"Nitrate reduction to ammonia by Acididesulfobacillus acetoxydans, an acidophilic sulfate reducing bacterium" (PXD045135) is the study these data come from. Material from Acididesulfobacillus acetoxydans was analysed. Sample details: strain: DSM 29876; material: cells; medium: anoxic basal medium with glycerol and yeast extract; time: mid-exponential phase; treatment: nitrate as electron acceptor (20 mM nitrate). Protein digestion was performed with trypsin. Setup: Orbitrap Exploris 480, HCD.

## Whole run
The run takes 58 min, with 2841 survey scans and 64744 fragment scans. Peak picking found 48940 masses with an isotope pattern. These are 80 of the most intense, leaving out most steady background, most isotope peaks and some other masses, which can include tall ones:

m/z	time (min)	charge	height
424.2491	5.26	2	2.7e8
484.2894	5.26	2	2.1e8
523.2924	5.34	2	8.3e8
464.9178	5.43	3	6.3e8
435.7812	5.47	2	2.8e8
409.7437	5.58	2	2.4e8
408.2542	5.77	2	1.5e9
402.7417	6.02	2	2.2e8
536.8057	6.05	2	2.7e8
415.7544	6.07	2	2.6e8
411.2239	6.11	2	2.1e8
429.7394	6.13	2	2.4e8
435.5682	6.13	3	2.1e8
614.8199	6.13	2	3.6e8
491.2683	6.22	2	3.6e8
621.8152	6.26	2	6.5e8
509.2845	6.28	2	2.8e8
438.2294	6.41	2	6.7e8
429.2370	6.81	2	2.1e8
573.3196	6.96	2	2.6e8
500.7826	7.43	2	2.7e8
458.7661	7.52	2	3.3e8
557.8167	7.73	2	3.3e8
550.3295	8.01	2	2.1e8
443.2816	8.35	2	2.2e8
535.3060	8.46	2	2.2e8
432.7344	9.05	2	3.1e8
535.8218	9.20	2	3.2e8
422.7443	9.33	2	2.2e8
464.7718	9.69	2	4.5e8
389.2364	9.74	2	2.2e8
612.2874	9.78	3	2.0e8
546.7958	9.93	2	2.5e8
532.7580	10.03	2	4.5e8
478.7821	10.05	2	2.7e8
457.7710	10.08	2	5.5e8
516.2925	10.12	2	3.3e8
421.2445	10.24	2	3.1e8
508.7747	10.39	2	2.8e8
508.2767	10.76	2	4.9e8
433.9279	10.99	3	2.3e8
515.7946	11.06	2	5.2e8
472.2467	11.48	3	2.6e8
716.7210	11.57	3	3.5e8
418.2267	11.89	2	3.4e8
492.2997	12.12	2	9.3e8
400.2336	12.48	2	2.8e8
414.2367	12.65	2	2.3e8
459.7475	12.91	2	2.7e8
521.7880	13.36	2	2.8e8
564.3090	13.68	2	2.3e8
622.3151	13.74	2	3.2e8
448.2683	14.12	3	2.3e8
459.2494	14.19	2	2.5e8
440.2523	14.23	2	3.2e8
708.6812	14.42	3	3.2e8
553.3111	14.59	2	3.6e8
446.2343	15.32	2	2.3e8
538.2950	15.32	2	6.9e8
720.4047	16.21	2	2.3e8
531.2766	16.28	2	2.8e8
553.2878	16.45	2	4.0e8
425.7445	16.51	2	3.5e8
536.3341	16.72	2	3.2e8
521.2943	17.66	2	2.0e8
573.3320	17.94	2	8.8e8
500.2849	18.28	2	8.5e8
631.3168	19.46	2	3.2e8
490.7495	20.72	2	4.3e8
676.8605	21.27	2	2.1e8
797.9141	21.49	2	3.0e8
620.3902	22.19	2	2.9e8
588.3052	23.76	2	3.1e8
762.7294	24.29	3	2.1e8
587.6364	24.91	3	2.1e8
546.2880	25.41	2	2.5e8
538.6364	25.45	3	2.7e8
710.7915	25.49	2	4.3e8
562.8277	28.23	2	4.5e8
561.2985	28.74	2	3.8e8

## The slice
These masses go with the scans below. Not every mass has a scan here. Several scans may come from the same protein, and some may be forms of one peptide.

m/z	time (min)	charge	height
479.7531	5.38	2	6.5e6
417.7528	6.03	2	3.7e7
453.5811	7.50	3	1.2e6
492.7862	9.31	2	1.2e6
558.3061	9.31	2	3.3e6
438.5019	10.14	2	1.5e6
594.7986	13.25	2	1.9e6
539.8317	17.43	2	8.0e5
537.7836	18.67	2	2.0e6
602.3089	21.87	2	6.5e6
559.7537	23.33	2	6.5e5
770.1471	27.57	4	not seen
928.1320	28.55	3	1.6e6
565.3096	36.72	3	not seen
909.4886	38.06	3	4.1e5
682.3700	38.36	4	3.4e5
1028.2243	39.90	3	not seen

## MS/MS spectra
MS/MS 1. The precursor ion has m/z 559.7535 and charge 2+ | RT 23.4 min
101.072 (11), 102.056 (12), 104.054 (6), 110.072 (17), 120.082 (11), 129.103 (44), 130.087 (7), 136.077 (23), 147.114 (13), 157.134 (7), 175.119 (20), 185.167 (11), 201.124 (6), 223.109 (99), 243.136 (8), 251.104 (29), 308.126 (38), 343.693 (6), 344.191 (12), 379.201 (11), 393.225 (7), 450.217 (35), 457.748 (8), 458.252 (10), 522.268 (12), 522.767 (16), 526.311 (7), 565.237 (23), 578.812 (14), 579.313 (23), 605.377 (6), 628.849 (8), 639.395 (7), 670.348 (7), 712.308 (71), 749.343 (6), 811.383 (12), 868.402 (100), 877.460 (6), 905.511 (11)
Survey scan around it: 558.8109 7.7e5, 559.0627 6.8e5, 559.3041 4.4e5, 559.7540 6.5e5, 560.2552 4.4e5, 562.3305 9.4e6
Proposed peptides:
* SYGVFDGMSR (0.99)
Protein: Spore cortex biosynthesis protein, YabQ-like (DEACI_0537, A0A8S0VVP4)
Interpreted peaks:
ion	m/z
Imm-M	104.054
Imm-F	120.082
Imm-Y	136.077
y1	175.119
a2	223.109
b2	251.104
b3	308.126
y4	450.217
y5	565.237
y6	712.308
y7	811.383
y8	868.402

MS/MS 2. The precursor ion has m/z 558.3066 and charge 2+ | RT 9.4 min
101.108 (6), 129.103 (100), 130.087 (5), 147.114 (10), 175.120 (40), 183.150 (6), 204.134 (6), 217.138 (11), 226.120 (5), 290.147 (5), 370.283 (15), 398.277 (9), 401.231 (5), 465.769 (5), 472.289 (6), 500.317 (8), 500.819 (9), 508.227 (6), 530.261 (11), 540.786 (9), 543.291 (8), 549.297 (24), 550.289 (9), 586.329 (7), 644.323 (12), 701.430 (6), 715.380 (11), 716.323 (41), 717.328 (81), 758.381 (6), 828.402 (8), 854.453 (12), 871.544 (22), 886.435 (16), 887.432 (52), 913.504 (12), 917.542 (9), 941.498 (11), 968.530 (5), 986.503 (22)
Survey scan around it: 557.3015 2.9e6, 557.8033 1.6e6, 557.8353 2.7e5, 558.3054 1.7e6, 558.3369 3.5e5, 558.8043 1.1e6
Proposed peptides:
* MLRENPSLR (0.99)
Protein: Aminotransferase class I and II (DEACI_2848, A0A8S0Y3K8)
Interpreted peaks:
ion	m/z
y1	175.120
a2	217.138
b3	401.231
y4	472.289
precursor-H2O^2+	549.297
y5	586.329
b5	644.323
y6	715.380
b7	828.402
y7-NH3	854.453
b8	941.498

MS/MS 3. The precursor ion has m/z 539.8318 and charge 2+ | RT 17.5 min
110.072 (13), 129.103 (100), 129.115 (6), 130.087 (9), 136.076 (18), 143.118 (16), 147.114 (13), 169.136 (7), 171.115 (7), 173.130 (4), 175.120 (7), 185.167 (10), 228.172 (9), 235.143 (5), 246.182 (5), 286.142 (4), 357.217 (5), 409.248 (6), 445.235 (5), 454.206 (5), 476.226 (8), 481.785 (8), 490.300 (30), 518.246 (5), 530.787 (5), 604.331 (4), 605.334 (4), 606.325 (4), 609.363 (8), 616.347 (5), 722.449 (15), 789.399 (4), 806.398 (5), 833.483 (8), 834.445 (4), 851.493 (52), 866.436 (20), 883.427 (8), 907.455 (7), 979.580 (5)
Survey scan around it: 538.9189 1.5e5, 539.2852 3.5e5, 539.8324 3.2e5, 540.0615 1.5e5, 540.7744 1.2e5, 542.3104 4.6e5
Proposed peptides:
* VKELSLYVK (0.99)
Protein: ABC transporter (DEACI_0589, A0A8S0W3B1)
Interpreted peaks:
ion	m/z
y1-H2O	129.103
y1-NH3	130.087
Imm-Y	136.076
y1	147.114
b2	228.172
y2	246.182
b3	357.217
y3	409.248
y8-NH3^2+	481.785
y8^2+	490.300
y5	609.363
y6	722.449
b7	833.483
y7	851.493
y8	979.580

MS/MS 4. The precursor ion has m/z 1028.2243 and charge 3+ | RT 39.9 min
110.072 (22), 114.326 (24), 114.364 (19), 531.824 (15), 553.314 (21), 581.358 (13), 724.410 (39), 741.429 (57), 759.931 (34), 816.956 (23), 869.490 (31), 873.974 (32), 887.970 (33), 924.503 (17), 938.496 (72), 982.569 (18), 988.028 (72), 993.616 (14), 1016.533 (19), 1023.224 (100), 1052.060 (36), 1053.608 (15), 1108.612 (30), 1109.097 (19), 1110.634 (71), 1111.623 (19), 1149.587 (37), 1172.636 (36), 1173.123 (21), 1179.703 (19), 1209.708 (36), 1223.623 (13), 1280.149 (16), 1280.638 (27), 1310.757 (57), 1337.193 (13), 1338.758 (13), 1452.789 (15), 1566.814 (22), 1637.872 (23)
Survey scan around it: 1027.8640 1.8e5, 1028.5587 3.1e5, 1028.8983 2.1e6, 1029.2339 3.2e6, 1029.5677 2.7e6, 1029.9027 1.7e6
Proposed peptides:
* AILLLNFPNNPTGYTPGEREAAGIVEAVR (0.60)
Protein: Aminotransferase class I and II (DEACI_2848, A0A8S0Y3K8), if the peptide is right
Interpreted peaks:
ion	m/z
y17^2+	887.970
y18^2+	938.496
b10	1110.634
y22^2+	1149.587
y24^2+	1280.149
Probable co-eluting peptide: AIRPDTILLSVMHANNEVGAIQPVAEIGR, 3+, precursor 1028.90. Ions: b5 553.314, y8 869.490, b9 993.616, y12 1209.708, y13 1338.758, y14 1452.789, y16 1637.872

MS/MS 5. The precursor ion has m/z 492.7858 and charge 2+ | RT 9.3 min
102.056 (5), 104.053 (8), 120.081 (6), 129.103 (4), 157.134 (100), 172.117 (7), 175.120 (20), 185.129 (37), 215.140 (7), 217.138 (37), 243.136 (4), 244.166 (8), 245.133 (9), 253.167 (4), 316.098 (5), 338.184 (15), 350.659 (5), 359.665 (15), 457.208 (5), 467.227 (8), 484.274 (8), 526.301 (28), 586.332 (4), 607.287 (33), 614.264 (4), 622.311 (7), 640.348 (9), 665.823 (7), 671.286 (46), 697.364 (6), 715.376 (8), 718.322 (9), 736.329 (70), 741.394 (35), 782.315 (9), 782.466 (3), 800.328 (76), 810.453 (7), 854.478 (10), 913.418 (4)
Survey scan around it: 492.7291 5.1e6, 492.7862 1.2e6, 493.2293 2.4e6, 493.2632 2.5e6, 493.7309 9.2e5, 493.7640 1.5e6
Compared with scan 2, the neutral mass is about 131.04 Da lighter. The two peak together, so the shorter may have broken off the longer in the ion source. Shared peaks include scan 2's y1, y5 and y6. Shifted by that mass: scan 2's b7 to 697.364 (b6 here), b8 to 810.453 (b7 here).
Proposed peptides:
* LRENPSLR (0.75)
Protein: Aminotransferase class I and II (DEACI_2848, A0A8S0Y3K8), if the peptide is right
Interpreted peaks:
ion	m/z
Imm-E	102.056
y1	175.120
b2-NH3	253.167
precursor-NH3^2+	484.274
y5	586.332
b6	697.364
y6	715.376
b7	810.453

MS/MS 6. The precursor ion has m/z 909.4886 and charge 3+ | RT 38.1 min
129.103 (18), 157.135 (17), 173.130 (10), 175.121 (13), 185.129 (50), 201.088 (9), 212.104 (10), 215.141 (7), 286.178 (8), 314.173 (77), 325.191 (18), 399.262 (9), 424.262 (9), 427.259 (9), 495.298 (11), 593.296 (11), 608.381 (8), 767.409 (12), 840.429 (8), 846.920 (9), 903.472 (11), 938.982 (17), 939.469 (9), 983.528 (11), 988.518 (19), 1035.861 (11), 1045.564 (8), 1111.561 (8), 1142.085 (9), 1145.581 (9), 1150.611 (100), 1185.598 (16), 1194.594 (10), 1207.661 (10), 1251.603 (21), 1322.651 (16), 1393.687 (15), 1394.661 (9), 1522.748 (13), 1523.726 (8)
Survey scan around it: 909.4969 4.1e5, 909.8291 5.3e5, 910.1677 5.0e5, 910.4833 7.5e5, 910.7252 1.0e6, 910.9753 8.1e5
Proposed peptides:
* LAEIPNIVALK(ac)EAAGSTDQMSELKR (0.99)
Protein: 4-hydroxy-tetrahydrodipicolinate synthase (dapA, A0A8S0X6H2)
Interpreted peaks:
ion	m/z
a2	157.135
y1	175.121
b2	185.129
internal-AE	201.088
internal-PN	212.104
a3	286.178
b3	314.173
internal-IPN	325.191
a4	399.262
internal-PNIV	424.262
b4	427.259
internal-PNIVA	495.298
internal-PNIVAL	608.381
y15^2+	846.920
y16^2+	903.472
y17^2+	938.982
y18^2+	988.518
y21-NH3^2+	1142.085
y21^2+	1150.611
y10	1194.594
y11	1251.603
y12	1322.651
y13	1393.687
y14	1522.748

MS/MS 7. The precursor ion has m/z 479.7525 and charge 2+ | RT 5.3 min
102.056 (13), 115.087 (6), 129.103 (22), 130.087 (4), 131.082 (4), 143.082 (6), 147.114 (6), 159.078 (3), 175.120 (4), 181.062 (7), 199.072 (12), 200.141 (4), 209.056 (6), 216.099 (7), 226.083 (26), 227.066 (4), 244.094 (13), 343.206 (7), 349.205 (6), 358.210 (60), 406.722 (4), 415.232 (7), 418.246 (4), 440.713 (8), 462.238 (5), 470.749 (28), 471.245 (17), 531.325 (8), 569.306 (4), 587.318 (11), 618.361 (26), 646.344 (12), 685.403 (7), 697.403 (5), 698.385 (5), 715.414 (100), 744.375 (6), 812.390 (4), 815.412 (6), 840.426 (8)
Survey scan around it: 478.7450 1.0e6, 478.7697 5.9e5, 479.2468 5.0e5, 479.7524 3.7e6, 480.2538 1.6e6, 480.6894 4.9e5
Proposed peptides:
* ENPSLRDK (0.99)
Protein: Aminotransferase class I and II (DEACI_2848, A0A8S0Y3K8)
Interpreted peaks:
ion	m/z
a1	102.056
y1-H2O	129.103
y1-NH3	130.087
y1	147.114
a2	216.099
b2-H2O	226.083
b2-NH3	227.066
b2	244.094
y6-H2O^2+	349.205
y6^2+	358.210
y7-NH3^2+	406.722
y7^2+	415.232
y3	418.246
precursor-H2O^2+	470.749
precursor-NH3^2+	471.245
y4	531.325
internal-PSLRD	569.306
y5	618.361
y6-H2O	697.403
y6-NH3	698.385
y6	715.414
b7	812.390

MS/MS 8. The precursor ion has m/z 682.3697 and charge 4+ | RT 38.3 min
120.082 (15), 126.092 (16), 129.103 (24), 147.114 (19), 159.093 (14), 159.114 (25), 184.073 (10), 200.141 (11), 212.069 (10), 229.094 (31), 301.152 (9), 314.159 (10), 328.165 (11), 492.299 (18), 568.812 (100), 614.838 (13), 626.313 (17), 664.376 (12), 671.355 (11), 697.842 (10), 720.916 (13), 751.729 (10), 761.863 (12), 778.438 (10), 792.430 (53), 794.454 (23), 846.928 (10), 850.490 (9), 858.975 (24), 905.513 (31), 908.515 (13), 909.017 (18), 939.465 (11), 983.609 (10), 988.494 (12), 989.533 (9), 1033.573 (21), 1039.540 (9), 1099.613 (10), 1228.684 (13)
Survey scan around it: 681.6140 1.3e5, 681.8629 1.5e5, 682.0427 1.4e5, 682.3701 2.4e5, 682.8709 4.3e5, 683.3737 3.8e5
Proposed peptides:
* LAEIPNIVALK(ac)EAAGSTDQMSELKR (0.55)
Protein: 4-hydroxy-tetrahydrodipicolinate synthase (dapA, A0A8S0X6H2), if the peptide is right
Interpreted peaks:
ion	m/z
Imm-K(ac)-NH3	126.092
y3-NH3^2+	200.141
y11^2+	626.313
y14^2+	761.863
y15^2+	846.928
b8	850.490
y18^2+	988.494
b20-NH3^2+	1039.540

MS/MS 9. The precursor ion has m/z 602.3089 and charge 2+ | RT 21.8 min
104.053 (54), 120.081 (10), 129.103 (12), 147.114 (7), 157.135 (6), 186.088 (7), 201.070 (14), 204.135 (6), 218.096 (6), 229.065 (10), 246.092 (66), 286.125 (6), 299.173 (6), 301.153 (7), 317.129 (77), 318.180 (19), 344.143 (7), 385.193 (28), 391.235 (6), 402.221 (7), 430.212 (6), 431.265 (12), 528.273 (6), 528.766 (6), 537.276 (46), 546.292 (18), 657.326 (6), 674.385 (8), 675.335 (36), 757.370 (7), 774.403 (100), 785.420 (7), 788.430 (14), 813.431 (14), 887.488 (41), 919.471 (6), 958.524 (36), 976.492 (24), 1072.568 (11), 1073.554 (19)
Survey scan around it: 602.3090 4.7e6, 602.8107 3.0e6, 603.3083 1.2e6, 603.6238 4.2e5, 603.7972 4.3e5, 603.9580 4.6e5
Proposed peptides:
* MNAIVEDLNGK (0.99)
Protein: Aminotransferase class I and II (DEACI_2848, A0A8S0Y3K8)
Interpreted peaks:
ion	m/z
Imm-M	104.053
y1-H2O	129.103
y1	147.114
internal-NA	186.088
y2	204.135
a2	218.096
b2-NH3	229.065
b2	246.092
internal-NAI	299.173
y3-NH3	301.153
b3	317.129
y3	318.180
a4	402.221
b4	430.212
y4	431.265
y5	546.292
y6-H2O	657.326
y6	675.335
y7-NH3	757.370
y7	774.403
y8	887.488
y9	958.524
y10	1072.568

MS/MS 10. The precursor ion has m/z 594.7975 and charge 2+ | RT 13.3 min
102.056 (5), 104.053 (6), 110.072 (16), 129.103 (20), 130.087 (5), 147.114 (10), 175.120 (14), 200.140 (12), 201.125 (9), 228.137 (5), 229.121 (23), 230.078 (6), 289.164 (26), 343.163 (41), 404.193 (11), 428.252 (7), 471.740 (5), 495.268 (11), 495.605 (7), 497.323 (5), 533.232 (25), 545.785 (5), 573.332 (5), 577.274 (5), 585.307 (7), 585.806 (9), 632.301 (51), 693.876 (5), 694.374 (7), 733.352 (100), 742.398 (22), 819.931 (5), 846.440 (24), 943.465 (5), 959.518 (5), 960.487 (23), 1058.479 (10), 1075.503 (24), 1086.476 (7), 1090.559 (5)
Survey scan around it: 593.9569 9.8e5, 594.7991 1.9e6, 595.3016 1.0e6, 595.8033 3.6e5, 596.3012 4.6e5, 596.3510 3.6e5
Proposed peptides:
* IDNLTVEDNR (0.99)
Protein: ABC transporter (DEACI_0589, A0A8S0W3B1)
Interpreted peaks:
ion	m/z
Imm-E	102.056
y1	175.120
internal-NL-CO	200.140
a2	201.125
internal-NL	228.137
b2	229.121
internal-DN	230.078
y2	289.164
b3	343.163
y3	404.193
internal-NLTV	428.252
y8-H2O^2+	471.740
y4	533.232
precursor-H2O^2+	585.806
y5	632.301
y6	733.352
y7	846.440
y8-NH3	943.465
y8	960.487
y9-NH3	1058.479
y9	1075.503

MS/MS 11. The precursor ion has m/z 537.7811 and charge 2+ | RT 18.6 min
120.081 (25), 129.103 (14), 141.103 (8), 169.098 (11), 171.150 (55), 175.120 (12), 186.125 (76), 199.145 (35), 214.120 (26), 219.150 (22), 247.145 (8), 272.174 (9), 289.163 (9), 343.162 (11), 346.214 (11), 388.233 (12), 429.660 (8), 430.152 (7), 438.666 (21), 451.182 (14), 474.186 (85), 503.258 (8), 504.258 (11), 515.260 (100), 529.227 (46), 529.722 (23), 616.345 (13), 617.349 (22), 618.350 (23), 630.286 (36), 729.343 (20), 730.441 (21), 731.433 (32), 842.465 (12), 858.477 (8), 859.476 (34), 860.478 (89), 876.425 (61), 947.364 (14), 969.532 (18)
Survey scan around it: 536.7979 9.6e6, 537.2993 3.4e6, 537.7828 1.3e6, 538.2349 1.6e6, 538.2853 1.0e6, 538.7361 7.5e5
Proposed peptides:
* VVFVDPENR (0.90)
Protein: Aspartate 1-decarboxylase (panD, A0A8S0WYG7)
Interpreted peaks:
ion	m/z
Imm-F	120.081
a2	171.150
y1	175.120
b2	199.145
y2	289.163
b3	346.214
y4	515.260
y5	630.286
y7	876.425
Probable co-eluting peptide: NVEIIDNVR, 2+, precursor 536.30. Ions: b2 214.120, b3 343.162, y3 388.233, y4 503.258, y5 616.345, y7 858.477

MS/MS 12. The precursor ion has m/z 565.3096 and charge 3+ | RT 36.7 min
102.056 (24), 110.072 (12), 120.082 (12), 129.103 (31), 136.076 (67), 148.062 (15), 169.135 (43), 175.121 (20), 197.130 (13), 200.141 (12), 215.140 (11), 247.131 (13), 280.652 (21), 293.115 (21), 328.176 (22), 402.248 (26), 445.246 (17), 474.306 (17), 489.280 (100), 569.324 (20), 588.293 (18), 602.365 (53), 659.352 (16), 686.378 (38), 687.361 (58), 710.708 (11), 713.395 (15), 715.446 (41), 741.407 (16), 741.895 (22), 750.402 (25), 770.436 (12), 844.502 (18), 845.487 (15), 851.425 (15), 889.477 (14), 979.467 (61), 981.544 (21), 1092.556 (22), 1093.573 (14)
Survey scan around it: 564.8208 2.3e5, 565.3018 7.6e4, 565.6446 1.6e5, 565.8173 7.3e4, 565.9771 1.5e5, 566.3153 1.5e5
Proposed peptides:
* RGNPYVYELLSGLGR (0.99)
Protein: Aminotransferase class I and II (DEACI_2848, A0A8S0Y3K8)
Interpreted peaks:
ion	m/z
Imm-E	102.056
Imm-Y	136.076
y1	175.121
internal-YE	293.115
b3	328.176
y4	402.248
y5	489.280
b5	588.293
y6	602.365
b6	687.361
y7	715.446
y8	844.502
b8	979.467
b9	1092.556

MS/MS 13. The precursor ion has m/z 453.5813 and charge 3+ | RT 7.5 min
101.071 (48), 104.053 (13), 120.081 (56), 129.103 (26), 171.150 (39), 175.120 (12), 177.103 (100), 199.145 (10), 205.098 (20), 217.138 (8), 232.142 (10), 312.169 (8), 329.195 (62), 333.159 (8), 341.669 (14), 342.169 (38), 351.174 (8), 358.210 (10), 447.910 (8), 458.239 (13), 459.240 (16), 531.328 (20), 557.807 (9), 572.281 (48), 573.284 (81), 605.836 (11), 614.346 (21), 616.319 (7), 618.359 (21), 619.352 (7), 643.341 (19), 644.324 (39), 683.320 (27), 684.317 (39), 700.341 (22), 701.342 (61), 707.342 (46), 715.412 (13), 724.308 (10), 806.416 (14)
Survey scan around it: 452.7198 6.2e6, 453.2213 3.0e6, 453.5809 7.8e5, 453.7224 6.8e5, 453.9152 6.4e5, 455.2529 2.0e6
Compared with scan 7, this peptide measures about 400.23 Da heavier. The peaks in common include that scan's y4, y5, y6 and y6^2+. Shifted by that mass: scan 7's b2 to 644.324 (b5 here).
Proposed peptides:
* MLRENPSLRDK (0.99)
Protein: Aminotransferase class I and II (DEACI_2848, A0A8S0Y3K8)
Interpreted peaks:
ion	m/z
Imm-M	104.053
y1-H2O	129.103
a2	217.138
y6^2+	358.210
precursor-NH3^3+	447.910
y4	531.328
y9^2+	557.807
y10-NH3^2+	605.836
y10^2+	614.346
y5	618.359
b5	644.324
y6	715.412
Probable co-eluting peptide: GFQNEPGR, 2+, precursor 452.72. Ions: y1 175.120, b2 205.098, y2 232.142, y3 329.195, b3 333.159, y4 458.239, y5 572.281, y6 700.341

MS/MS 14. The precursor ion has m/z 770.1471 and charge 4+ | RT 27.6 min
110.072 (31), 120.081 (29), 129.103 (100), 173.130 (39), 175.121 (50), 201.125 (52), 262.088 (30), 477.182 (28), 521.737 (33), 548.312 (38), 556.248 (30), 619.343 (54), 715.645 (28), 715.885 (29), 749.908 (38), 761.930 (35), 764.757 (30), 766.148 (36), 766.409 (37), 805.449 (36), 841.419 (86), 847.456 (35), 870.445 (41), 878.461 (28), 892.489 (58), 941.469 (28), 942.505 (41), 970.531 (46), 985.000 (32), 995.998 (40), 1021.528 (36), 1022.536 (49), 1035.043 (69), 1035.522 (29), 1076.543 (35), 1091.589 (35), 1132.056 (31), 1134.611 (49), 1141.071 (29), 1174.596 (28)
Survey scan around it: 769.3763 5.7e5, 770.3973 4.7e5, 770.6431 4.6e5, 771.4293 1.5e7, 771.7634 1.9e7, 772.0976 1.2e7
Proposed peptides:
* ISINGAELQNTSPHYVVENGIATIHEDR (0.60)
Protein: ABC transporter (DEACI_0589, A0A8S0W3B1), if the peptide is right
Interpreted peaks:
ion	m/z
Imm-H	110.072
a2	173.130
y1	175.121
b2	201.125
y4	556.248
y7	841.419
b10-H2O	1022.536
y19^2+	1076.543
y20-NH3^2+	1132.056

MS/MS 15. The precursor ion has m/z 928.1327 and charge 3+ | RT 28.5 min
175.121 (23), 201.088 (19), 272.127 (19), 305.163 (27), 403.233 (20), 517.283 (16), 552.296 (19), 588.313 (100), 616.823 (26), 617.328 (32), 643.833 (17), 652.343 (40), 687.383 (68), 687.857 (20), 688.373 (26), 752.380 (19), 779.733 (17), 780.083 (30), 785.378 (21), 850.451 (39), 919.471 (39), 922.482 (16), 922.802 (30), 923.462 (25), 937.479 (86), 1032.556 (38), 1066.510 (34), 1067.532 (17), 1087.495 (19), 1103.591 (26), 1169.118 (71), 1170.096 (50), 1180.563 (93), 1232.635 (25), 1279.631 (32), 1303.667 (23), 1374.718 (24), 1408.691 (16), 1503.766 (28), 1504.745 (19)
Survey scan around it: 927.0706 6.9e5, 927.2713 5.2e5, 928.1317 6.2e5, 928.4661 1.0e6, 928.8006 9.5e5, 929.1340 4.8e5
Proposed peptides:
* YRLTQEQLAEAAEVNESYVGQVER (0.99)
Protein: Cro/C1-type HTH domain profile (DEACI_1313, A0A8S0X4A4)
Interpreted peaks:
ion	m/z
y1	175.121
internal-AE	201.088
internal-AEA	272.127
y3	403.233
b4-NH3	517.283
b9^2+	552.296
y5	588.313
b10^2+	616.823
b10^2+ iso1	617.328
b11-NH3^2+	643.833
b11^2+	652.343
y6	687.383
b12^2+	687.857
b13^2+	752.380
y7	850.451
b7	919.471
b16^2+	923.462
y8	937.479
b8	1032.556
y9	1066.510
b9	1103.591
y10	1180.563
b10	1232.635
y11	1279.631
b11	1303.667
b12	1374.718
y12	1408.691
b13	1503.766

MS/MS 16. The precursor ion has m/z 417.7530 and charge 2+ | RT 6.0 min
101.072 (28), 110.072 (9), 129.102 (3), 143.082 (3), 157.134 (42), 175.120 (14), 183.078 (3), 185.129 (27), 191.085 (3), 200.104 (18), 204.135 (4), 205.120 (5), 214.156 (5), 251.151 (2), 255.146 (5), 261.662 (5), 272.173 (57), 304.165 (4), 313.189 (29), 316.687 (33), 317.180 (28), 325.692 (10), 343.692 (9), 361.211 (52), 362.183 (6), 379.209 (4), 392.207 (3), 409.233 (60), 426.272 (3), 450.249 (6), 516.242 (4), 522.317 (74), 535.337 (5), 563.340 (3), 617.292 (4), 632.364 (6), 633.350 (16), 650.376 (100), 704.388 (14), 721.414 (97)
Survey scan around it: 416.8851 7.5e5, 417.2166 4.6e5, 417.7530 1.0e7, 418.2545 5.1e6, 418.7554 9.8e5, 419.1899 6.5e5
Proposed peptides:
* IAQIHPR (0.99)
Protein: Aminotransferase class I and II (DEACI_2848, A0A8S0Y3K8)
Interpreted peaks:
ion	m/z
Imm-Q	101.072
Imm-H	110.072
a2	157.134
y1	175.120
b2	185.129
internal-AQ	200.104
internal-IH	251.151
y2-NH3	255.146
y4^2+	261.662
y2	272.173
b3	313.189
y5-NH3^2+	317.180
y5^2+	325.692
y6^2+	361.211
internal-QIH	379.209
y3-NH3	392.207
y3	409.233
b4	426.272
internal-AQIH	450.249
y4	522.317
y5-NH3	633.350
y5	650.376
y6-NH3	704.388
y6	721.414

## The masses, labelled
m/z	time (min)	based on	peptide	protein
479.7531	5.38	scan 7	ENPSLRDK	Aminotransferase class I and II (A0A8S0Y3K8)
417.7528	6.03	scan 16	IAQIHPR	Aminotransferase class I and II (A0A8S0Y3K8)
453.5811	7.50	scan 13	MLRENPSLRDK	Aminotransferase class I and II (A0A8S0Y3K8)
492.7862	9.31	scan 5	LRENPSLR (uncertain)	Aminotransferase class I and II (A0A8S0Y3K8), if the peptide is right
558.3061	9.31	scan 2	MLRENPSLR	Aminotransferase class I and II (A0A8S0Y3K8)
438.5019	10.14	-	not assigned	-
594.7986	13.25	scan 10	IDNLTVEDNR	ABC transporter (A0A8S0W3B1)
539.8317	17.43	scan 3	VKELSLYVK	ABC transporter (A0A8S0W3B1)
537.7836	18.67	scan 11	VVFVDPENR	panD
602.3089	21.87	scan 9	MNAIVEDLNGK	Aminotransferase class I and II (A0A8S0Y3K8)
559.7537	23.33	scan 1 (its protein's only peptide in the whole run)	SYGVFDGMSR	Spore cortex biosynthesis protein, YabQ-like (A0A8S0VVP4) (rests on one peptide)
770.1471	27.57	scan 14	ISINGAELQNTSPHYVVENGIATIHEDR (uncertain)	ABC transporter (A0A8S0W3B1), if the peptide is right
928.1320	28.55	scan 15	YRLTQEQLAEAAEVNESYVGQVER	Cro/C1-type HTH domain profile (A0A8S0X4A4)
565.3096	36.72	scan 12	RGNPYVYELLSGLGR	Aminotransferase class I and II (A0A8S0Y3K8)
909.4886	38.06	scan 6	LAEIPNIVALK(ac)EAAGSTDQMSELKR	dapA
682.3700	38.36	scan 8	LAEIPNIVALK(ac)EAAGSTDQMSELKR (uncertain)	dapA, if the peptide is right
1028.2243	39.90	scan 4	AILLLNFPNNPTGYTPGEREAAGIVEAVR (uncertain)	Aminotransferase class I and II (A0A8S0Y3K8), if the peptide is right

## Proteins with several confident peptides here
- Scans 2, 7, 9, 12, 13 and 16: 6 peptides of Aminotransferase class I and II (DEACI_2848, A0A8S0Y3K8). These scans cover residues 42-52, 55-69, 142-152 and 295-301 of its 474 residues. Scans 4 and 5 may belong here too.
- Scans 3 and 10: 2 peptides of ABC transporter (DEACI_0589, A0A8S0W3B1). These scans cover residues 264-273 and 278-286 of its 512 residues. Scan 14 may belong here too.